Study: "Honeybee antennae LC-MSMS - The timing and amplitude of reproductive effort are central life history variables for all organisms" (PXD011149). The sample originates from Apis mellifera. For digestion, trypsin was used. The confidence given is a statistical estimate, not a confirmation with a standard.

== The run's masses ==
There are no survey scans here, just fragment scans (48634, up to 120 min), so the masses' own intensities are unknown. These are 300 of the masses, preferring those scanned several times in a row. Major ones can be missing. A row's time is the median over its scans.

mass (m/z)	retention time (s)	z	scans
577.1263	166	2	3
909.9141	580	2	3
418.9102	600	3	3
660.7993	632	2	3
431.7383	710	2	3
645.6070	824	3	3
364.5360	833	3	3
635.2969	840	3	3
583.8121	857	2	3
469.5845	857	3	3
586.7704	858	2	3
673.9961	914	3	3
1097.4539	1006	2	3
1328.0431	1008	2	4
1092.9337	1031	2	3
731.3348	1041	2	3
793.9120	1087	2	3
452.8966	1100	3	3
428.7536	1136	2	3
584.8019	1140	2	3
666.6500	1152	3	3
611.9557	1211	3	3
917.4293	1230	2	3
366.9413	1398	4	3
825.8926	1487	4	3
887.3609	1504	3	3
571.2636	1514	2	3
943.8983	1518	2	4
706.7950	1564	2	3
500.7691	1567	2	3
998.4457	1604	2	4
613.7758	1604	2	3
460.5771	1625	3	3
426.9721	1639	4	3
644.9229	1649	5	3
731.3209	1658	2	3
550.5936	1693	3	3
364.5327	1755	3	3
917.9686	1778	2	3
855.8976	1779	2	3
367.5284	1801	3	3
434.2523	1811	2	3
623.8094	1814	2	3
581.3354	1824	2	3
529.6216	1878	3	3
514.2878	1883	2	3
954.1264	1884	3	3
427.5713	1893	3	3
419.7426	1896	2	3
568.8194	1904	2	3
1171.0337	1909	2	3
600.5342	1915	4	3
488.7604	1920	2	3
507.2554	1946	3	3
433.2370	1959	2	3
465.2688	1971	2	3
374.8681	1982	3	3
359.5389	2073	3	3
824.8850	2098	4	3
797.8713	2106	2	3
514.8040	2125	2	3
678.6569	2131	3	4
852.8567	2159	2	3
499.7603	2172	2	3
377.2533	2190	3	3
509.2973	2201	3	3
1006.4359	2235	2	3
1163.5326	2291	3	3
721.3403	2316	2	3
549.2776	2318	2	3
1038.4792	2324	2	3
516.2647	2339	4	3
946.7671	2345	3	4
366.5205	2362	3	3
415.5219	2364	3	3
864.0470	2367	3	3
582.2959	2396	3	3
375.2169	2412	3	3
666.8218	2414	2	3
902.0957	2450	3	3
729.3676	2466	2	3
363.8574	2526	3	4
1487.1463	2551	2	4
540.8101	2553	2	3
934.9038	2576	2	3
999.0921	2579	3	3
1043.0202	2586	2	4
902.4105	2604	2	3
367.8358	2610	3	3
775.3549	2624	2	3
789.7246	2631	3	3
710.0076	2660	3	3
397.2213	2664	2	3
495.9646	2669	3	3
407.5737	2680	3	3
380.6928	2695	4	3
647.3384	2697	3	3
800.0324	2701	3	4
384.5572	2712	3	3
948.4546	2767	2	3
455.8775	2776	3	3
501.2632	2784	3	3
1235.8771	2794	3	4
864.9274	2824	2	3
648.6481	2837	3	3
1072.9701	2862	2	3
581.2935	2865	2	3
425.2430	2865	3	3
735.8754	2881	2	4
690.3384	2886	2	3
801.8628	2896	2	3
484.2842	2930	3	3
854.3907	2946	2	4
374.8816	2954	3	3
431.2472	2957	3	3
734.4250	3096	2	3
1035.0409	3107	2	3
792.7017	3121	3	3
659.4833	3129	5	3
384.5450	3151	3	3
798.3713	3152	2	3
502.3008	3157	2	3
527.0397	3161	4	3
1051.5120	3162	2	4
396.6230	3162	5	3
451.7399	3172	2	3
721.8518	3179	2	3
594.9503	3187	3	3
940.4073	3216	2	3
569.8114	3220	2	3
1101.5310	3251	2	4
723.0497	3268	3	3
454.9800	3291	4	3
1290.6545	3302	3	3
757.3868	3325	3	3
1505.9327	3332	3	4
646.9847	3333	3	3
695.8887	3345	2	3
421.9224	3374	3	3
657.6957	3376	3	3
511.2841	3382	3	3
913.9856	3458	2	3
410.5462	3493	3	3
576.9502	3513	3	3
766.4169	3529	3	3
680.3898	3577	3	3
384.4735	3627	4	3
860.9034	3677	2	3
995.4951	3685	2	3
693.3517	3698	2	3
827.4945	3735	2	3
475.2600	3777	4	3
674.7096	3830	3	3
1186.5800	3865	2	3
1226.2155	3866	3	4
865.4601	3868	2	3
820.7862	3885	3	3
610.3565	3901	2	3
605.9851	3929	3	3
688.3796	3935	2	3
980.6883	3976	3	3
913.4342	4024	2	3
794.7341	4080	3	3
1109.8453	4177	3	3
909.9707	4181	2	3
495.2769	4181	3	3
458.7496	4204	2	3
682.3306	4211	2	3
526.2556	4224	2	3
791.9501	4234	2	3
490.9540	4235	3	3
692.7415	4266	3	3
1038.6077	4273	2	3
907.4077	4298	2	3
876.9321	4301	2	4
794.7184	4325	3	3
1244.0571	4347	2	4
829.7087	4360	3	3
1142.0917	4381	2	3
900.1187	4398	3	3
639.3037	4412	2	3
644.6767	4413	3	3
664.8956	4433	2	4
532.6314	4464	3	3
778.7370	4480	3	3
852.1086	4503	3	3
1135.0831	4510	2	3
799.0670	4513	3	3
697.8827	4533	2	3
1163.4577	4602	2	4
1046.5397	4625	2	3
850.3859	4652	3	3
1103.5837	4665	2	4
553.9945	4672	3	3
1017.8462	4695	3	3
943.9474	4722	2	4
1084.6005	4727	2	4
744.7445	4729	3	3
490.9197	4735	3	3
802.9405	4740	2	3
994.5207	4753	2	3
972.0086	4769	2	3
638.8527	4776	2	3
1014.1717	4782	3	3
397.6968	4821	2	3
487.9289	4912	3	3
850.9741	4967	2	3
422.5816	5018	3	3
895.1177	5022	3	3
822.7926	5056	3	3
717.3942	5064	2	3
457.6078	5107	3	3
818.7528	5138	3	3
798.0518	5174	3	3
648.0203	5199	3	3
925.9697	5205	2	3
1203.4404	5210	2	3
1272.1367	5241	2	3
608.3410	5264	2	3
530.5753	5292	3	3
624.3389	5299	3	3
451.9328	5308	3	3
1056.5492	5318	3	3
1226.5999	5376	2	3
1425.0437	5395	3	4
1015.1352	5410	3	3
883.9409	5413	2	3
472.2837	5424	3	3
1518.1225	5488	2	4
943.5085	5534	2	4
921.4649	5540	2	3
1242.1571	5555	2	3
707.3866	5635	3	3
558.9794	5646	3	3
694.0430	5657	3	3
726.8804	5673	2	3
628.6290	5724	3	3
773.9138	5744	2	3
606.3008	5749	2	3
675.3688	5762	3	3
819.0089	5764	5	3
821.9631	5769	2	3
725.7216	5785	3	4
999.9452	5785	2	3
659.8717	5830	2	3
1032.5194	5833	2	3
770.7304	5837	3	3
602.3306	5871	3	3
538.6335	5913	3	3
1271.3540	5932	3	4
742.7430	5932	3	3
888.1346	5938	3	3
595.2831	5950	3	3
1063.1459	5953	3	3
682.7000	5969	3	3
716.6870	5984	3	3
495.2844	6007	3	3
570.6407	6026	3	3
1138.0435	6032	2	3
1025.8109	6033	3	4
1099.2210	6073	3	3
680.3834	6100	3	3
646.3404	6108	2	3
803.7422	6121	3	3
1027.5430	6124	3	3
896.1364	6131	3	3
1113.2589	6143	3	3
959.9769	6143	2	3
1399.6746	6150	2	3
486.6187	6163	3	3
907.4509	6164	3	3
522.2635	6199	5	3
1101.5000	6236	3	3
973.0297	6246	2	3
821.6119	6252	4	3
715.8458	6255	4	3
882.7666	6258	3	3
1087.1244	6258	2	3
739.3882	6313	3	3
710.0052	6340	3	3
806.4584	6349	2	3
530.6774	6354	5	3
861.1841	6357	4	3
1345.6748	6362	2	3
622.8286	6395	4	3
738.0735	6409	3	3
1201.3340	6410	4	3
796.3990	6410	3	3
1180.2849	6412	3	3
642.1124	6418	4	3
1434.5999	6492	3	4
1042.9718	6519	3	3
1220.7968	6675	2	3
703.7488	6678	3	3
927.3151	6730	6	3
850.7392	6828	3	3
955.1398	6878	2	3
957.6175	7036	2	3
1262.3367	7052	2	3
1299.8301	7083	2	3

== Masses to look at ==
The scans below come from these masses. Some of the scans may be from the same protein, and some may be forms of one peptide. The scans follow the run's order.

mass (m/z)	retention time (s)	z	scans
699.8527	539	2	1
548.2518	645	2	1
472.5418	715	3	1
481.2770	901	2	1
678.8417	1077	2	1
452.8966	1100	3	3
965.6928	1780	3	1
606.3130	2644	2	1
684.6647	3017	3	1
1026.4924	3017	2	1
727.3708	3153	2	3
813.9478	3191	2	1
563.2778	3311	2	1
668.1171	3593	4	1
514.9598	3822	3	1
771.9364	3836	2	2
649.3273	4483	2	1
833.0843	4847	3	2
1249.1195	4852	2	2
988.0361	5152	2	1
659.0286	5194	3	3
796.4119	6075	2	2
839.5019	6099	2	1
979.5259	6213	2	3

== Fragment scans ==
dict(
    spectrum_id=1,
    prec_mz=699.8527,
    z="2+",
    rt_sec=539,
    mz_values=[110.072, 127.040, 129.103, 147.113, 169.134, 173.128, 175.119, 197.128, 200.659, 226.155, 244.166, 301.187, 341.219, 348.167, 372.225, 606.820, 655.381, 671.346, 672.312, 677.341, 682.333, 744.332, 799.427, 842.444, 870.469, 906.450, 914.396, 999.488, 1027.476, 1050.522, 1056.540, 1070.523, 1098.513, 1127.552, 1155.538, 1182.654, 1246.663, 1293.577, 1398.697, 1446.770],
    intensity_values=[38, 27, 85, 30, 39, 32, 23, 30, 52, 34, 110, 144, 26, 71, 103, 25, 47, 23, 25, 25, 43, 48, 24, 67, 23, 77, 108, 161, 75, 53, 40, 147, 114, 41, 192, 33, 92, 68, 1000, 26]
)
Hits: {"SPASTPGITGNSGPR": 0.35, "KTRATFDTSDTR": 0.10}
Assignments (top candidate):
175.119	y1
1056.540	y11
1070.523	b12
1127.552	b13
1398.697	prec

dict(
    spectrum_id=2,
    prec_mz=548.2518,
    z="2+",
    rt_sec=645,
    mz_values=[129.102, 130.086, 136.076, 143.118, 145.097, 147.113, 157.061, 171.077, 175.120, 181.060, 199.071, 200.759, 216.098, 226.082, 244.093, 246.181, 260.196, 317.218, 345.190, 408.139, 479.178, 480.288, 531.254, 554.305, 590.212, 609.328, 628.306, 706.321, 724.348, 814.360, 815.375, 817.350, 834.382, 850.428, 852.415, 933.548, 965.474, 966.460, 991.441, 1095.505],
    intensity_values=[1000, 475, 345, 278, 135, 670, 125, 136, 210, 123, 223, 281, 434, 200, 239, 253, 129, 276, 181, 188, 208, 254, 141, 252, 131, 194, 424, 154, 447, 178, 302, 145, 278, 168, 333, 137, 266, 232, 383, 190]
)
Hits: {"NEQDEYAVK": 0.99}
Assignments:
147.113	y1
246.181	y2
317.218	y3
480.288	y4
609.328	y5
724.348	y6
852.415	y7
244.093	b2
129.102	y1-H2O
130.086	y1-NH3
226.082	b2-H2O
216.098	a2
408.139	internal-DEY
479.178	internal-DEYA
136.076	Imm-Y

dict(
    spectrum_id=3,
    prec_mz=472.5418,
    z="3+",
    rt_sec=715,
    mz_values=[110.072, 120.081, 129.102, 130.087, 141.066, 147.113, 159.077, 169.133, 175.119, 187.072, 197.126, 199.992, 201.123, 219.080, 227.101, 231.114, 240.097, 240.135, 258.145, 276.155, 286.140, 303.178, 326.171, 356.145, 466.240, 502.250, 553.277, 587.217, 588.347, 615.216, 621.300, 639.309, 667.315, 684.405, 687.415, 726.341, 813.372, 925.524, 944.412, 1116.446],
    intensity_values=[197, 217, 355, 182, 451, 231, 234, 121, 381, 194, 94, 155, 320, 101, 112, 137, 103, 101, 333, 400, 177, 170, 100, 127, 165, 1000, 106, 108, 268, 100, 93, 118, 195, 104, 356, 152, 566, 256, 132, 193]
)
Hits: {"ADLGDMSSHPEEK": 0.99}
Assignments:
147.113	y1
276.155	y2
502.250	y4
639.309	y5
726.341	y6
813.372	y7
944.412	y8
187.072	b2
129.102	y1-H2O
130.087	y1-NH3
258.145	y2-H2O
621.300	y5-H2O
159.077	a2
219.080	internal-MS
227.101	internal-PE
286.140	internal-DLG
356.145	internal-PEE
110.072	Imm-H

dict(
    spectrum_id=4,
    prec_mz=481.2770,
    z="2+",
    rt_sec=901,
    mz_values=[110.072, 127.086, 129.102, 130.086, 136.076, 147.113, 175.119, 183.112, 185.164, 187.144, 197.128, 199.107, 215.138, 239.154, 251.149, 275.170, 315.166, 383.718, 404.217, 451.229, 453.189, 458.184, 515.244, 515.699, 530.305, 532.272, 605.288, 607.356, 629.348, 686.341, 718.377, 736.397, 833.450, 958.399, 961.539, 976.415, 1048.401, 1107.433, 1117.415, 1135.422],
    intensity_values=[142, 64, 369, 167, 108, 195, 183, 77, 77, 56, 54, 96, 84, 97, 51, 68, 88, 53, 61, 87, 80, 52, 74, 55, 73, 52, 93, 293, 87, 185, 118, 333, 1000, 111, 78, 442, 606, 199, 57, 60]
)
Hits: {"KPESVFVR": 0.99}
Assignments:
175.119	y1
607.356	y5
736.397	y6
833.450	y7
718.377	y6-H2O

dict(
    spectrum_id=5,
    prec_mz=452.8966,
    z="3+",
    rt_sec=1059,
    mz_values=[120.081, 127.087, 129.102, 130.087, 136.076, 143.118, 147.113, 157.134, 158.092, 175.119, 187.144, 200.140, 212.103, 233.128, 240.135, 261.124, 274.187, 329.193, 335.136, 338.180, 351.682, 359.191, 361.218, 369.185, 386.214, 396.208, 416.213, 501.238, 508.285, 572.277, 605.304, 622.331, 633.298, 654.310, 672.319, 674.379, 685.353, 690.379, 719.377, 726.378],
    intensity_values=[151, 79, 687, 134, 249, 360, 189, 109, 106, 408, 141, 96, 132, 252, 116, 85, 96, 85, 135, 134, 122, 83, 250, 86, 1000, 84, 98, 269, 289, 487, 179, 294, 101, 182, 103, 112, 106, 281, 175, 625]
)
Hits: {"EKDDALIADGPGR": 0.99}
Assignments:
175.119	y1
329.193	y3
386.214	y4
501.238	y5
572.277	y6
672.319	b6
158.092	y1-NH3
369.185	y4-NH3
240.135	b2-H2O
654.310	b6-H2O
212.103	internal-GPG

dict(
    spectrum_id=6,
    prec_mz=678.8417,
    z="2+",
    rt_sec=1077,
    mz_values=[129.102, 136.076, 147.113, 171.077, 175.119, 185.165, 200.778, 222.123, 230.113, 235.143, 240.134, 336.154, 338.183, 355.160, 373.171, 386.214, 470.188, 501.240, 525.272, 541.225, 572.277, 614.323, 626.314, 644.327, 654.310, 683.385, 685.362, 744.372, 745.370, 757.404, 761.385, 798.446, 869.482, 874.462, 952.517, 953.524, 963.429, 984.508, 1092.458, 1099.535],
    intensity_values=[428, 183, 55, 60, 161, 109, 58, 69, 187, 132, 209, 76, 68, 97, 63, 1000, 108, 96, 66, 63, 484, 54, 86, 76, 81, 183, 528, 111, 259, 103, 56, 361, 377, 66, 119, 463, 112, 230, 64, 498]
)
The same neutral mass as scan 5, at another charge and at about the same time. Recurring here: that scan's y1, y4, y5 and y6.
Hits: {"EKDDALIADGPGR": 0.99}
Assignments:
175.119	y1
386.214	y4
501.240	y5
572.277	y6
685.362	y7
798.446	y8
869.482	y9
984.508	y10
1099.535	y11
614.323	y12^2+
373.171	b3
240.134	b2-H2O
355.160	b3-H2O
470.188	b4-H2O
541.225	b5-H2O
654.310	b6-H2O

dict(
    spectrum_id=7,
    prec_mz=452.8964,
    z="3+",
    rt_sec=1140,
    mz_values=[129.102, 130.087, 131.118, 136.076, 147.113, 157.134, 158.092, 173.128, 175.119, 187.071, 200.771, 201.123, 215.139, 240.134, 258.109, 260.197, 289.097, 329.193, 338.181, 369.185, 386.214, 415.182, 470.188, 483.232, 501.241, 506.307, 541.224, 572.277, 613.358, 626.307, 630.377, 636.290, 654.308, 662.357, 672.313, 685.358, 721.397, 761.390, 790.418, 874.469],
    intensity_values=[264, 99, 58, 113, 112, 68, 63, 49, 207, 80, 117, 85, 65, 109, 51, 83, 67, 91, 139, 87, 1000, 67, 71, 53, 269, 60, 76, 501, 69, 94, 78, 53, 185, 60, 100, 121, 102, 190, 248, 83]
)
Same precursor as scan 5. The peaks in common include scan 5's b6, y1, y3, y4, y5 and y6.
Hits: {"EKDDALIADGPGR": 0.99}
Assignments:
175.119	y1
329.193	y3
386.214	y4
501.241	y5
572.277	y6
685.358	y7
672.313	b6
158.092	y1-NH3
369.185	y4-NH3
483.232	y5-H2O
240.134	b2-H2O
470.188	b4-H2O
541.224	b5-H2O
654.308	b6-H2O
187.071	internal-DA
415.182	internal-DDAL

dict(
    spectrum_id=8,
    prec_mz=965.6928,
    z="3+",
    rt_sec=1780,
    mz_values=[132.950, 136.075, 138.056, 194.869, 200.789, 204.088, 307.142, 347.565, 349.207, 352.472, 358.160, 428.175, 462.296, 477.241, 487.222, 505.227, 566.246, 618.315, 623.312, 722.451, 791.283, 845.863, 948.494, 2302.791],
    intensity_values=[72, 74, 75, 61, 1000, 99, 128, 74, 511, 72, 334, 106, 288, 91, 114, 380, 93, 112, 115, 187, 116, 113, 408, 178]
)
Hits: {"GEDC(+57.02)SEIC(+57.02)PDNTYGENC(+57.02)AQEC(+57.02)VC(+57.02)K": 0.60}
Assignments:
307.142	y2
566.246	y4
791.283	b7
136.075	Imm-Y

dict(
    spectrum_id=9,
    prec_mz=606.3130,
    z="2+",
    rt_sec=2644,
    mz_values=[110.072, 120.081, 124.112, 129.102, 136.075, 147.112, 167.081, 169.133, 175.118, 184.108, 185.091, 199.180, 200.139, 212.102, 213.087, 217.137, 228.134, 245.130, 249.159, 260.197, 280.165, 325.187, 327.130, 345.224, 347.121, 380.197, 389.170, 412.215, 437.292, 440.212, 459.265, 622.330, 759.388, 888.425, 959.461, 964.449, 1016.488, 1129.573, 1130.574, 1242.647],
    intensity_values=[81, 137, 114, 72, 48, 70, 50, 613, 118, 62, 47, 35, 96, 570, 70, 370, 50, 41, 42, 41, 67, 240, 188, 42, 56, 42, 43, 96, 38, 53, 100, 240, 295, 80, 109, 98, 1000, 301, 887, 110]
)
Hits: unidentified
Several fragments fit a peptide of similar m/z: IMDPNIIGAEHYNVAR, 3+, precursor 604.97. Ions: y1 175.118, b2 245.130, y3 345.224, y4 459.265, y5 622.330, y6 759.388, y9 1016.488, y10 1129.573

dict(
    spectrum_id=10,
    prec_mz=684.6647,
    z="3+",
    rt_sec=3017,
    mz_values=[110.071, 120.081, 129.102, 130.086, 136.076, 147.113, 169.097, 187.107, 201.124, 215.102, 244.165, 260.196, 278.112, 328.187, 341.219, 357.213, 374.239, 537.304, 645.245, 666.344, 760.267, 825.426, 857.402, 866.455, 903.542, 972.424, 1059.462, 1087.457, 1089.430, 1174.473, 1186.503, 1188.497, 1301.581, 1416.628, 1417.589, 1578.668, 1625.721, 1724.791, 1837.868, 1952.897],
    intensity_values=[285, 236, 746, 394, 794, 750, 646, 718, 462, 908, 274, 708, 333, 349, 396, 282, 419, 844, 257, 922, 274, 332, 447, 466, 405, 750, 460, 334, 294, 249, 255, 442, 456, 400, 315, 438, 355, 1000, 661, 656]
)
Hits: {"VDLVDREEDDSLEYNLK": 0.99}
Assignments:
147.113	y1
260.196	y2
374.239	y3
537.304	y4
666.344	y5
866.455	y7
1625.721	y13
1724.791	y14
1837.868	y15
1952.897	y16
215.102	b2
328.187	b3
1186.503	b10
129.102	y1-H2O
130.086	y1-NH3
357.213	y3-NH3
187.107	a2
201.124	internal-SL
278.112	internal-YN
136.076	Imm-Y

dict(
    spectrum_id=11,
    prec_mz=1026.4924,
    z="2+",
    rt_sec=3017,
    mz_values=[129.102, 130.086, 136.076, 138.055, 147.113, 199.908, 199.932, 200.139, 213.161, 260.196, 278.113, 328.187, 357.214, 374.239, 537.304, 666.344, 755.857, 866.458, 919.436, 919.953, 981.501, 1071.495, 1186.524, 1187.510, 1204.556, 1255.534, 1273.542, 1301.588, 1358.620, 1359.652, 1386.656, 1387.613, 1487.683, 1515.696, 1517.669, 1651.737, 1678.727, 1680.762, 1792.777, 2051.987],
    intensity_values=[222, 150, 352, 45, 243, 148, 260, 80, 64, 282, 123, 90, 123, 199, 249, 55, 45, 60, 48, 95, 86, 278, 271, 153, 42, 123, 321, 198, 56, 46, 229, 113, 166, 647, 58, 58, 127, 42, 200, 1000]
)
Same neutral mass as scan 10, at another charge and at about the same time. Recurring here: scan 10's b3, b10, y1, y2, y3, y4, y5 and y7.
Hits: {"VDLVDREEDDSLEYNLK": 0.99}
Assignments:
147.113	y1
260.196	y2
374.239	y3
537.304	y4
666.344	y5
866.458	y7
981.501	y8
755.857	y12^2+
919.436	y15^2+
328.187	b3
1071.495	b9
1186.524	b10
1273.542	b11
1386.656	b12
1515.696	b13
1678.727	b14
1792.777	b15
129.102	y1-H2O
130.086	y1-NH3
357.214	y3-NH3
1255.534	b11-H2O
1487.683	a13
2051.987	prec
213.161	internal-LV
278.113	internal-YN
136.076	Imm-Y

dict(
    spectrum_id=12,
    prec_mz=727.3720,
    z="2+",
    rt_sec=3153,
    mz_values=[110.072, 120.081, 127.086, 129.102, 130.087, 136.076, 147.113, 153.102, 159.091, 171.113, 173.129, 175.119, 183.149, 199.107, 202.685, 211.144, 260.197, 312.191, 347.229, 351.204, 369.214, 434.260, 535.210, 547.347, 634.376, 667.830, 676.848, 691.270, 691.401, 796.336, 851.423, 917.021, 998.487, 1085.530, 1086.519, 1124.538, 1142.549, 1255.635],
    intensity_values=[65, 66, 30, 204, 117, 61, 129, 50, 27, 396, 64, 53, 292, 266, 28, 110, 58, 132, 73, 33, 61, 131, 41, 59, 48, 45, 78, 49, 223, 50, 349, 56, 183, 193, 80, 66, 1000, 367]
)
Hits: {"TPIGSFC(+57.02)GSLSSLK": 0.99}
Assignments:
147.113	y1
260.197	y2
347.229	y3
434.260	y4
547.347	y5
634.376	y6
691.401	y7
851.423	y8
998.487	y9
1085.530	y10
1142.549	y11
1255.635	y12
676.848	y13^2+
199.107	b2
312.191	b3
369.214	b4
129.102	y1-H2O
130.087	y1-NH3
1124.538	y11-H2O
351.204	b4-H2O
171.113	a2
183.149	internal-PI-CO
211.144	internal-PI
120.081	Imm-F

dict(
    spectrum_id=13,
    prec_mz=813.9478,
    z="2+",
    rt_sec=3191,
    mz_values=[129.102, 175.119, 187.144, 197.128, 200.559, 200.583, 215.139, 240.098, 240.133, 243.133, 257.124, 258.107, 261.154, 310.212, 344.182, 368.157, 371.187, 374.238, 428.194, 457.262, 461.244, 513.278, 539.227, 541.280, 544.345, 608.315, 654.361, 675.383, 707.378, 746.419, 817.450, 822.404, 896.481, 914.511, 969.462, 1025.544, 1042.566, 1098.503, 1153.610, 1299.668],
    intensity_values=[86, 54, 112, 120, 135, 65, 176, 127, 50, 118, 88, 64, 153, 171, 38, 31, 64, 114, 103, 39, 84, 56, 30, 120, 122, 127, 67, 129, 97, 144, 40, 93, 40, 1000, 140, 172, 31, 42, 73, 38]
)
Hits: {"LTLEQQPAAMGILNK": 0.99}
Assignments:
261.154	y2
374.238	y3
544.345	y5
675.383	y6
746.419	y7
817.450	y8
914.511	y9
1042.566	y10
1299.668	y12
215.139	b2
457.262	b4
129.102	y1-H2O
1025.544	y10-NH3
513.278	y10-NH3^2+
197.128	b2-H2O
310.212	b3-H2O
187.144	a2
240.098	internal-EQ-H2O
240.133	internal-PAA
243.133	internal-LE
257.124	internal-QQ
258.107	internal-EQ
344.182	internal-TLE
428.194	internal-PAAMG
541.280	internal-PAAMGI
Probably mixed in: EGDNDEFDVFAQSR, 2+, precursor 814.84. Ions: y1 175.119, y4 461.244, y5 608.315, y6 707.378, y7 822.404

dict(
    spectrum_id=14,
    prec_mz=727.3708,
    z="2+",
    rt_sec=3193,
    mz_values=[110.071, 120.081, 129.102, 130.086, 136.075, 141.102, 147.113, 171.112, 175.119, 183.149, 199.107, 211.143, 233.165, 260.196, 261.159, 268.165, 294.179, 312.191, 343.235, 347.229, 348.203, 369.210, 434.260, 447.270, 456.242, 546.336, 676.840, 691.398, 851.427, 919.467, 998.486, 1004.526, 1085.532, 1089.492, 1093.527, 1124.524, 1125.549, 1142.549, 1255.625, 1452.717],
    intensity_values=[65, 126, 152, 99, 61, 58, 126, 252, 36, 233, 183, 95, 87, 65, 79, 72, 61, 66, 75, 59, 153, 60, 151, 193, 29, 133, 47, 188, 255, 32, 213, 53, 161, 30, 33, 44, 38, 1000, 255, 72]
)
Same precursor as scan 12. The peaks in common include that scan's y4, y7, y8, y9, y10, y11, y12 and y13^2+.
Hits: {"TPIGSFC(+57.02)GSLSSLK": 0.99}
Assignments:
147.113	y1
260.196	y2
347.229	y3
434.260	y4
691.398	y7
851.427	y8
998.486	y9
1085.532	y10
1142.549	y11
1255.625	y12
676.840	y13^2+
199.107	b2
312.191	b3
369.210	b4
456.242	b5
129.102	y1-H2O
130.086	y1-NH3
1124.524	y11-H2O
294.179	b3-H2O
1089.492	b11-H2O
171.112	a2
183.149	internal-PI-CO
211.143	internal-PI
268.165	internal-PIG
120.081	Imm-F

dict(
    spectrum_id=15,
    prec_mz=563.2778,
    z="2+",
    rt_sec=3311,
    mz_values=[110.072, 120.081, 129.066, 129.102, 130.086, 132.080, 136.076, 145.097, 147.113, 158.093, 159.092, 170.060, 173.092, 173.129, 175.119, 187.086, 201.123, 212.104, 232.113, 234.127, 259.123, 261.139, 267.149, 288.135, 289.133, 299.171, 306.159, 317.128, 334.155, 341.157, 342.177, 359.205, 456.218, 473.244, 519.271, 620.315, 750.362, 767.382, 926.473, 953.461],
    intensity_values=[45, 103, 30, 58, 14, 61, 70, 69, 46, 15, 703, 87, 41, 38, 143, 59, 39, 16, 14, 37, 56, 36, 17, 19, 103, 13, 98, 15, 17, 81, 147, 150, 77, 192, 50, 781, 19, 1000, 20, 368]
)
Hits: {"ATWFFNPSR": 0.99}
Assignments:
175.119	y1
359.205	y3
473.244	y4
620.315	y5
767.382	y6
953.461	y7
173.092	b2
158.093	y1-NH3
342.177	y3-NH3
456.218	y4-NH3
750.362	y6-NH3
341.157	b3-H2O
145.097	a2
212.104	internal-NP
288.135	internal-TW
306.159	internal-WF-CO
334.155	internal-WF
120.081	Imm-F
159.092	Imm-W

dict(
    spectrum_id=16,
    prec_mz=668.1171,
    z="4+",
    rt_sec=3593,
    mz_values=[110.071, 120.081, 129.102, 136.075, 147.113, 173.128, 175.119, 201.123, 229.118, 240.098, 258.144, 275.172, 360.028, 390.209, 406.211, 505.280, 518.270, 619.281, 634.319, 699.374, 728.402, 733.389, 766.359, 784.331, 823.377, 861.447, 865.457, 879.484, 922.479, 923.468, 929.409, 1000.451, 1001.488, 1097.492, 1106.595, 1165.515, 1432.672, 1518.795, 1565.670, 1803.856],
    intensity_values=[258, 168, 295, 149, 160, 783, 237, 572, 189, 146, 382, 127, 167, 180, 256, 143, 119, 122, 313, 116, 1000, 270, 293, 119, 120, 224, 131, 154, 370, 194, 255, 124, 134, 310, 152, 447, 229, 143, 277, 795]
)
Hits: {"SLGLNPDKVNINGGAIALGHPIGASGAR": 0.90}
Assignments:
175.119	y1
390.209	y4
518.270	y6
728.402	y8
865.457	y9
922.479	y10
1106.595	y12
1518.795	y17
201.123	b2
258.144	b3
173.128	a2
110.071	Imm-H
Probably mixed in: DKENHAQVQDVGEDLEQVEVMQK, 4+, precursor 667.82. Ions: y1 147.113, y2 275.172, y3 406.211, y4 505.280, y5 634.319, y6 733.389, y7 861.447, b10 1165.515, b14 1565.670

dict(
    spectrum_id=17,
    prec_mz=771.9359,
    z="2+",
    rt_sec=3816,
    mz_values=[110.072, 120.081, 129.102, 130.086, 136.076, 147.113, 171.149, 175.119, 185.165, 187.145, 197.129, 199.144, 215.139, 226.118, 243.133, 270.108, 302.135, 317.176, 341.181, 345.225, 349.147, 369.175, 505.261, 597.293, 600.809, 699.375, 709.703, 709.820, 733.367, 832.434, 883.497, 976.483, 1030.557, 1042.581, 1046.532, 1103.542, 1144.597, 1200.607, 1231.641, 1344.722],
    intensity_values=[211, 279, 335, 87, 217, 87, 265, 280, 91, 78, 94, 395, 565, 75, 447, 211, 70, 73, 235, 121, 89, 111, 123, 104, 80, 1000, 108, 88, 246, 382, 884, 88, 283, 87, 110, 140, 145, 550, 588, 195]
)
Hits: {"VVLSNFLAPQEGIR": 0.99}
Assignments:
175.119	y1
345.225	y3
699.375	y6
883.497	y8
1030.557	y9
1144.597	y10
1231.641	y11
1344.722	y12
199.144	b2
171.149	a2
226.118	internal-PQ
349.147	internal-SNF
120.081	Imm-F

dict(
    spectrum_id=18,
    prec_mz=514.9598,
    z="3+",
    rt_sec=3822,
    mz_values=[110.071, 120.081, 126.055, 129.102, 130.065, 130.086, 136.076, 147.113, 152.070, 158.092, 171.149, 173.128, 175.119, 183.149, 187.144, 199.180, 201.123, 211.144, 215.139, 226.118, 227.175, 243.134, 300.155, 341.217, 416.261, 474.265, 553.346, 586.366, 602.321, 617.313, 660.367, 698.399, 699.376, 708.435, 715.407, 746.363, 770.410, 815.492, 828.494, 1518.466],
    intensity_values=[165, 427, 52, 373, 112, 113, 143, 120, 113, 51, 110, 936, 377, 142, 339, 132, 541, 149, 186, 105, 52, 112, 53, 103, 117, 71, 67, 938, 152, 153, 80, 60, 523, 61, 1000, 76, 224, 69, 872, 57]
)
Hits: {"VVLSNFLAPQEGIR": 0.90}
Assignments:
175.119	y1
474.265	y4
602.321	y5
699.376	y6
770.410	y7
660.367	b6
158.092	y1-NH3
171.149	a2
300.155	internal-EGI
120.081	Imm-F
Probably mixed in: SLLEGLLQR, 2+, precursor 514.81. Ions: b2 201.123, y3 416.261, y5 586.366, y6 715.407, y7 828.494

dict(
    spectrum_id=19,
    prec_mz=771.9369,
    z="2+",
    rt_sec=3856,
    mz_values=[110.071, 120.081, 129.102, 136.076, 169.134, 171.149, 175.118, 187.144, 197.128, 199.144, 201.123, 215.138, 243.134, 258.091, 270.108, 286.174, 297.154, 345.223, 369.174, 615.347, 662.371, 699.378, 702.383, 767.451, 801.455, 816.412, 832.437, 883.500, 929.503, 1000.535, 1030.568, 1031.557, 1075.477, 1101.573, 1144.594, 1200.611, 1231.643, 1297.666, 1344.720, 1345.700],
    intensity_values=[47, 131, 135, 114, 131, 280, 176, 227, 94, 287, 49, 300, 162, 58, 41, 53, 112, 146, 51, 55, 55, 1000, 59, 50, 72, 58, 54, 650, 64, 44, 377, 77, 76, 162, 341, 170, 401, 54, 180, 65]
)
The same precursor as scan 17. The peaks in common include scan 17's b2, y1, y3, y6, y8, y9, y11 and y12.
Hits: {"VVLSNFLAPQEGIR": 0.99}
Assignments:
175.118	y1
345.223	y3
699.378	y6
883.500	y8
1030.568	y9
1231.643	y11
1344.720	y12
199.144	b2
171.149	a2
201.123	internal-LS
297.154	internal-APQ
120.081	Imm-F

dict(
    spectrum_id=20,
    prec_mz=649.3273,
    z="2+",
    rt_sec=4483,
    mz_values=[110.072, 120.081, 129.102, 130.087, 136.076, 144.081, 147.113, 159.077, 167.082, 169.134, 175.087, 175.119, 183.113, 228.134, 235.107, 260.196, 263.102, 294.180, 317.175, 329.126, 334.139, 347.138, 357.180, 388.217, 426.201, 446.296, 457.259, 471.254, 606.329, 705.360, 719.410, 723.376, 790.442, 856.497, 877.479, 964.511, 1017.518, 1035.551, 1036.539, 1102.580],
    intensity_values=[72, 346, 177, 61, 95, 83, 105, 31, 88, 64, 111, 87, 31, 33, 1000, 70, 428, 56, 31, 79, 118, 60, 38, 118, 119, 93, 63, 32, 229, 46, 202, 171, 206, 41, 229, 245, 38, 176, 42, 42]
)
Hits: {"DFASSAIC(+57.02)SVLK": 0.99}
Assignments:
147.113	y1
260.196	y2
446.296	y4
606.329	y5
719.410	y6
790.442	y7
877.479	y8
964.511	y9
1035.551	y10
263.102	b2
334.139	b3
129.102	y1-H2O
130.087	y1-NH3
235.107	a2
159.077	internal-AS
329.126	internal-C(+57.02)SV-H2O
347.138	internal-C(+57.02)SV
120.081	Imm-F

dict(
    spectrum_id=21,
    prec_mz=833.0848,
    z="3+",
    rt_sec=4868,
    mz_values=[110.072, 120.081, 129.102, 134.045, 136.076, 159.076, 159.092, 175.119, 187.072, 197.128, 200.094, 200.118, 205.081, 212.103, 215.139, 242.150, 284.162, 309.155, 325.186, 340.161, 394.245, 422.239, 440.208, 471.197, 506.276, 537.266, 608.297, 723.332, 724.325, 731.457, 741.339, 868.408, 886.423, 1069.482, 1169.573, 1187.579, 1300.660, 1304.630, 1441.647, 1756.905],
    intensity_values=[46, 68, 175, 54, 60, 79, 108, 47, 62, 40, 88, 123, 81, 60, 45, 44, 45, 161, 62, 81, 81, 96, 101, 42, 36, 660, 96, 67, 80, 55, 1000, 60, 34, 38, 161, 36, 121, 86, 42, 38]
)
Hits: {"KWPNQMTISTIQSAAVPPNLDAD": 0.90}
Assignments:
134.045	y1
205.081	y2
741.339	y7
886.423	b7
1187.579	b10
1300.660	b11
1756.905	b16
187.072	y2-H2O
723.332	y7-H2O
724.325	y7-NH3
868.408	b7-H2O
1169.573	b10-H2O
159.076	internal-SA
197.128	internal-VP
212.103	internal-PN
215.139	internal-TI
242.150	internal-IQ
309.155	internal-PPN
325.186	internal-PNL
340.161	internal-PNQ
422.239	internal-PPNL
537.266	internal-PPNLD
159.092	Imm-W

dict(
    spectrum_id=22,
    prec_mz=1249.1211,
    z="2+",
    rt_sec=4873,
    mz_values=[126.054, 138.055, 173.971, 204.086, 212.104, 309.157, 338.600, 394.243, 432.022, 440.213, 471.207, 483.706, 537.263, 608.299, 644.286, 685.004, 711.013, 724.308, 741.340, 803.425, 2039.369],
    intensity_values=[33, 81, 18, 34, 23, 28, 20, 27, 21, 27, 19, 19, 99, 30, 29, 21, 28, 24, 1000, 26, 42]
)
Hits: {"KWPNQMTISTIQSAAVPPNLDAD": 0.60}
Assignments:
644.286	y6
741.340	y7
724.308	y7-NH3
212.104	internal-PN
309.157	internal-PPN
440.213	internal-PNLD
537.263	internal-PPNLD
608.299	internal-PPNLDA

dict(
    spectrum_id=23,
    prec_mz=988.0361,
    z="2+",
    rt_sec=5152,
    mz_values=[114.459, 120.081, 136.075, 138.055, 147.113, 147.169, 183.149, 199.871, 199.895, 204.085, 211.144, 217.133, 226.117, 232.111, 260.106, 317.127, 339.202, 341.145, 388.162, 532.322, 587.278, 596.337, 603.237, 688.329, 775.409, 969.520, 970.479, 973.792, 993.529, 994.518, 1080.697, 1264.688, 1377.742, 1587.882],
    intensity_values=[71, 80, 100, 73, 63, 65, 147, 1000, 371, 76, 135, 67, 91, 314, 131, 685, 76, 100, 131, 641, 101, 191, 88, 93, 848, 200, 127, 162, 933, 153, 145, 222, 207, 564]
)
Hits: {"C(+57.02)VGAPLIASLPHLLGAEEK": 0.90}
Assignments:
147.113	y1
993.529	y9
1264.688	y12
1587.882	y15
260.106	b2
317.127	b3
388.162	b4
232.111	a2
226.117	internal-GAP
339.202	internal-GAPL

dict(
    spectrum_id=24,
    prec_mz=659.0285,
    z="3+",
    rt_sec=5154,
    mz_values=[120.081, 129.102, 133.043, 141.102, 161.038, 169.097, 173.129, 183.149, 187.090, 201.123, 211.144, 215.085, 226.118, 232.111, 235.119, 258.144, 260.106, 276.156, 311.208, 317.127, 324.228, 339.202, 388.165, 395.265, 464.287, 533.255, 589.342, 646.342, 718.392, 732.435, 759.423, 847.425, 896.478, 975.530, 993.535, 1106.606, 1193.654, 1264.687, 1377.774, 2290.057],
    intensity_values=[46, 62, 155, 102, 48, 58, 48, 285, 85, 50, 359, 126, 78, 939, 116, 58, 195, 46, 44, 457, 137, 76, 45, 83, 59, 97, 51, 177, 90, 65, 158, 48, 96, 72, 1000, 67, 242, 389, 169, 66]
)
The same neutral mass as scan 23, at another charge and at about the same time. Recurring here: that scan's b2, b3, b4, y9 and y12.
Hits: {"C(+57.02)VGAPLIASLPHLLGAEEK": 0.99}
Assignments:
276.156	y2
533.255	y5
646.342	y6
759.423	y7
896.478	y8
993.535	y9
1193.654	y11
1264.687	y12
1377.774	y13
260.106	b2
317.127	b3
388.165	b4
129.102	y1-H2O
258.144	y2-H2O
975.530	y9-H2O
133.043	a1
232.111	a2
141.102	internal-AP-CO
169.097	internal-AP
173.129	internal-SL-CO
183.149	internal-PL-CO
201.123	internal-SL
211.144	internal-PL
226.118	internal-GAP
235.119	internal-PH
324.228	internal-PLI
339.202	internal-GAPL
395.265	internal-APLI
589.342	internal-PHLLGA

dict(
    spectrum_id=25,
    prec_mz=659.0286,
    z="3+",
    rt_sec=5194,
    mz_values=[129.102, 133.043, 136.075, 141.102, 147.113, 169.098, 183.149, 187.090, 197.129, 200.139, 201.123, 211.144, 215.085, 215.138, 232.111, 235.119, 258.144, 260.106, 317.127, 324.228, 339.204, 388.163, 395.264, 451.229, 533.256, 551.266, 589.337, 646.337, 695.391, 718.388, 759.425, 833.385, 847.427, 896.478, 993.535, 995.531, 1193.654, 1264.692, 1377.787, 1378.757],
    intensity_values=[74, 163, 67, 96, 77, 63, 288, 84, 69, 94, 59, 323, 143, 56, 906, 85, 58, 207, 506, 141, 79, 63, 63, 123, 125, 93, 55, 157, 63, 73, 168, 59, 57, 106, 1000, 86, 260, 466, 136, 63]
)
Same precursor as scan 24. Shared peaks include that scan's y5, y6, y7, y8, y9, y11, y12 and y13.
Hits: {"C(+57.02)VGAPLIASLPHLLGAEEK": 0.99}
Assignments:
147.113	y1
533.256	y5
646.337	y6
759.425	y7
896.478	y8
993.535	y9
1193.654	y11
1264.692	y12
1377.787	y13
260.106	b2
317.127	b3
388.163	b4
129.102	y1-H2O
258.144	y2-H2O
133.043	a1
232.111	a2
141.102	internal-AP-CO
169.098	internal-AP
183.149	internal-PL-CO
201.123	internal-SL
211.144	internal-PL
235.119	internal-PH
324.228	internal-PLI
339.204	internal-GAPL
395.264	internal-APLI

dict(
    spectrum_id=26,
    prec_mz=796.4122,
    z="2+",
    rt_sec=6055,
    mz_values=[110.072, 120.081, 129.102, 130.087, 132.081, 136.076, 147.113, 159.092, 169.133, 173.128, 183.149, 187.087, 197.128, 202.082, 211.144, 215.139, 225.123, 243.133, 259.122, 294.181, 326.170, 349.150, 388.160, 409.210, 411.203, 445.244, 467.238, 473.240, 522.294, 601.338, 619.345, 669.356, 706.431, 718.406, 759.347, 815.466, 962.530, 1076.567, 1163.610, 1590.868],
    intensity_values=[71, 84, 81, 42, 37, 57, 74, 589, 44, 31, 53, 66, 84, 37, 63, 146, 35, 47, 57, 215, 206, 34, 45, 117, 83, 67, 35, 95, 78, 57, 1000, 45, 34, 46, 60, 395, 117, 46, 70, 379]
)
Hits: {"ELWSNFPVPLDFK": 0.99}
Assignments:
147.113	y1
294.181	y2
409.210	y3
522.294	y4
619.345	y5
718.406	y6
815.466	y7
962.530	y8
1076.567	y9
1163.610	y10
243.133	b2
129.102	y1-H2O
130.087	y1-NH3
601.338	y5-H2O
225.123	b2-H2O
411.203	b3-H2O
759.347	b6-H2O
215.139	a2
169.133	internal-PV-CO
183.149	internal-PL-CO
197.128	internal-PV
202.082	internal-SN
211.144	internal-PL
326.170	internal-PLD
349.150	internal-SNF
388.160	internal-WSN
473.240	internal-PLDF
669.356	internal-PVPLDF
120.081	Imm-F
159.092	Imm-W

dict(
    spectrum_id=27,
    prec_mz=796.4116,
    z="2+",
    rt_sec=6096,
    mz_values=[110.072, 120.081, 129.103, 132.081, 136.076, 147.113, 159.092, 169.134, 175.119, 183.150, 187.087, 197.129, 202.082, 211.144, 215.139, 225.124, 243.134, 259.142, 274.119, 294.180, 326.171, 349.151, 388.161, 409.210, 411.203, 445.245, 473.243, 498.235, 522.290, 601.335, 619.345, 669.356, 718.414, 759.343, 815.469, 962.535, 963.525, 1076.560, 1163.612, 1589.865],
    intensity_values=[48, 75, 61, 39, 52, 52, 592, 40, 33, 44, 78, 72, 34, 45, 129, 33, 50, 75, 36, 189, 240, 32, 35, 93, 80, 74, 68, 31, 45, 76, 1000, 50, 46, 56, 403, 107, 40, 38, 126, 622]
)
Same precursor as scan 26. Shared peaks include that scan's y2, y3, y4, y5, y6, y7, y8 and y10.
Hits: {"ELWSNFPVPLDFK": 0.99}
Assignments:
147.113	y1
294.180	y2
409.210	y3
522.290	y4
619.345	y5
718.414	y6
815.469	y7
962.535	y8
1163.612	y10
243.134	b2
129.103	y1-H2O
601.335	y5-H2O
225.124	b2-H2O
411.203	b3-H2O
498.235	b4-H2O
759.343	b6-H2O
215.139	a2
169.134	internal-PV-CO
183.150	internal-PL-CO
197.129	internal-PV
202.082	internal-SN
211.144	internal-PL
274.119	internal-WS
326.171	internal-PLD
349.151	internal-SNF
388.161	internal-WSN
473.243	internal-PLDF
669.356	internal-PVPLDF
120.081	Imm-F
159.092	Imm-W

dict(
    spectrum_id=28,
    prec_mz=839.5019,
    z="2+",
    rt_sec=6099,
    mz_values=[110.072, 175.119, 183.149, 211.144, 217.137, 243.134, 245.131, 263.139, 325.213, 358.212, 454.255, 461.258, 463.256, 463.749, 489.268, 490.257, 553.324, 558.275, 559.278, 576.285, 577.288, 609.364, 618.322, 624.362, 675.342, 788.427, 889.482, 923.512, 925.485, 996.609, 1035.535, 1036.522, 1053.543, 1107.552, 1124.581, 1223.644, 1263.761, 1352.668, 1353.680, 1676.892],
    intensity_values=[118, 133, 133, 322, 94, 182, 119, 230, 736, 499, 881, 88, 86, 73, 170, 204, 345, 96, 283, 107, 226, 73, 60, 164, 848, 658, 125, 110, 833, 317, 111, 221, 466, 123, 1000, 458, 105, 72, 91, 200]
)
Hits: {"IMGIGPIPAVELVLQK": 0.60}
Assignments:
996.609	y9
1263.761	y12
245.131	b2
454.255	b5-H2O
217.137	a2

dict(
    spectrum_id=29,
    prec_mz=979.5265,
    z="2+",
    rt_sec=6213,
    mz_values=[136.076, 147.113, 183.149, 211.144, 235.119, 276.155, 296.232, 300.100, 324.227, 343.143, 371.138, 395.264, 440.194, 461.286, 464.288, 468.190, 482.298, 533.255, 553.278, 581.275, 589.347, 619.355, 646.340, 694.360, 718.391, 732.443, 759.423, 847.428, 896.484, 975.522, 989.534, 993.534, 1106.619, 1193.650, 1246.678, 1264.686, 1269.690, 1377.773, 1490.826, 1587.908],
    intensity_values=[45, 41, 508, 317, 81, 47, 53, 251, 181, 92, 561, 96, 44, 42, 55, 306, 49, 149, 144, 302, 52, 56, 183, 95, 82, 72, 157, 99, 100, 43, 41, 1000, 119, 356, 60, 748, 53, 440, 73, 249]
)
Against scan 23, this peptide measures about 17.02 Da lighter. Recurring here: scan 23's y1, y9, y12 and y15. Moved by the same mass: that scan's b3 to 300.100, b4 to 371.138.
Hits: {"C(+39.99)VGAPLIASLPHLLGAEEK": 0.70}
Assignments:
147.113	y1
276.155	y2
533.255	y5
646.340	y6
759.423	y7
896.484	y8
993.534	y9
1106.619	y10
1193.650	y11
1264.686	y12
1377.773	y13
1587.908	y15
300.100	b3
371.138	b4
468.190	b5
581.275	b6
694.360	b7
975.522	y9-H2O
1246.678	y12-H2O
343.143	a4
440.194	a5
553.278	a6
183.149	internal-PL-CO
211.144	internal-PL
235.119	internal-PH
324.227	internal-PLI
395.264	internal-APLI
461.286	internal-LPHL
482.298	internal-PLIAS
589.347	internal-PHLLGA

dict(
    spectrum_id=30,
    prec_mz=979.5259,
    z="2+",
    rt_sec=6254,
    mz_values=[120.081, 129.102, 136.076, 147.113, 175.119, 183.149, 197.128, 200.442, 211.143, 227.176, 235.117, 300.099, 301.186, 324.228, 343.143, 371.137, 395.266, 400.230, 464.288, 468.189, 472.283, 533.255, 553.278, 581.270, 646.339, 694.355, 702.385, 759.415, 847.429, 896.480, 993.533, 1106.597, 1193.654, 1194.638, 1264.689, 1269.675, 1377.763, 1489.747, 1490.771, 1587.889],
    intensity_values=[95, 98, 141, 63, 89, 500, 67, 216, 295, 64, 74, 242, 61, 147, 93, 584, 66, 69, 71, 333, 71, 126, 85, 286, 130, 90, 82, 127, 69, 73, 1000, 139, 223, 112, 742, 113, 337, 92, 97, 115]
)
Against scan 23, the neutral mass is about 17.02 Da lighter. Shared peaks include that scan's y1, y9, y12 and y15. Moved by the same mass: that scan's b3 to 300.099, b4 to 371.137.
Hits: {"C(+39.99)VGAPLIASLPHLLGAEEK": 0.70}
Assignments:
147.113	y1
533.255	y5
646.339	y6
759.415	y7
896.480	y8
993.533	y9
1193.654	y11
1264.689	y12
1377.763	y13
1587.889	y15
300.099	b3
371.137	b4
468.189	b5
581.270	b6
694.355	b7
129.102	y1-H2O
343.143	a4
553.278	a6
183.149	internal-PL-CO
211.143	internal-PL
227.176	internal-LI
235.117	internal-PH
324.228	internal-PLI
395.266	internal-APLI

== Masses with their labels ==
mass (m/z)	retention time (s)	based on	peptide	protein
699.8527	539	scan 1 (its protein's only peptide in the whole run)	SPASTPGITGNSGPR (only a guess)	Zinc finger protein 423 isoform X1 (A0A7M7MTS7), if the peptide is right (rests on one peptide)
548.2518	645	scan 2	NEQDEYAVK	Acetyl-CoA acetyltransferase, cytosolic (A0A7M7GWF0)
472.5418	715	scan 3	ADLGDMSSHPEEK	Sensory neuron membrane protein 1 (P86905)
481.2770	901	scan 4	KPESVFVR	Sensory neuron membrane protein 1 (P86905)
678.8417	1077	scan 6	EKDDALIADGPGR	Sensory neuron membrane protein 1 (P86905)
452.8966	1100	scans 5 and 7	EKDDALIADGPGR	Sensory neuron membrane protein 1 (P86905)
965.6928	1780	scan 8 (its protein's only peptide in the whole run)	GEDC(+57.02)SEIC(+57.02)PDNTYGENC(+57.02)AQEC(+57.02)VC(+57.02)K (uncertain)	Protein draper isoform X1 (A0A7M7SRS1), if the peptide is right (rests on one peptide)
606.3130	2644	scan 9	not assigned	-
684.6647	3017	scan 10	VDLVDREEDDSLEYNLK	Sensory neuron membrane protein 1 (P86905)
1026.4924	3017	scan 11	VDLVDREEDDSLEYNLK	Sensory neuron membrane protein 1 (P86905)
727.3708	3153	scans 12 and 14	TPIGSFC(+57.02)GSLSSLK	Acetyl-CoA acetyltransferase, cytosolic (A0A7M7GWF0)
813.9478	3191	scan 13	LTLEQQPAAMGILNK	Sensory neuron membrane protein 1 (P86905)
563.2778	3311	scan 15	ATWFFNPSR	Sensory neuron membrane protein 1 (P86905)
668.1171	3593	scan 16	SLGLNPDKVNINGGAIALGHPIGASGAR	Acetyl-CoA acetyltransferase, cytosolic (A0A7M7GWF0)
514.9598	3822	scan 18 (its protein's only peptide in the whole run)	VVLSNFLAPQEGIR	Methylosome subunit pICln (A0A7M7GLF4) (rests on one peptide)
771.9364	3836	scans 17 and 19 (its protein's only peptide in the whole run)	VVLSNFLAPQEGIR	Methylosome subunit pICln (A0A7M7GLF4) (rests on one peptide)
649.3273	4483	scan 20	DFASSAIC(+57.02)SVLK	Sensory neuron membrane protein 1 (P86905)
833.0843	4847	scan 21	KWPNQMTISTIQSAAVPPNLDAD	Sensory neuron membrane protein 1 (P86905)
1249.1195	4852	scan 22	KWPNQMTISTIQSAAVPPNLDAD (uncertain)	Sensory neuron membrane protein 1 (P86905), if the peptide is right
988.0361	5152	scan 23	C(+57.02)VGAPLIASLPHLLGAEEK	Sensory neuron membrane protein 1 (P86905)
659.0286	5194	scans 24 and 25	C(+57.02)VGAPLIASLPHLLGAEEK	Sensory neuron membrane protein 1 (P86905)
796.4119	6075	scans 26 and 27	ELWSNFPVPLDFK	Sensory neuron membrane protein 1 (P86905)
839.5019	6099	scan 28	IMGIGPIPAVELVLQK (uncertain)	Acetyl-CoA acetyltransferase, cytosolic (A0A7M7GWF0), if the peptide is right
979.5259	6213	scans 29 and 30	C(+39.99)VGAPLIASLPHLLGAEEK (uncertain)	Sensory neuron membrane protein 1 (P86905), if the peptide is right

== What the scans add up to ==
- Scans 2, 12, 14 and 16: 3 peptides of Acetyl-CoA acetyltransferase, cytosolic (LOC551395, A0A7M7GWF0). These scans cover residues 14-27, 174-182 and 331-358 of its 394 residues. Scan 28 may belong here too.
- Scans 3, 4, 5, 6, 7, 10, 11, 13, 15, 20, 21, 23, 24, 25, 26 and 27: 10 peptides of Sensory neuron membrane protein 1 (P86905). These scans cover residues 47-59, 94-119, 142-156, 164-171, 190-214, 316-328, 348-366 and 498-520 of its 520 residues. Scans 22, 29 and 30 may belong here too.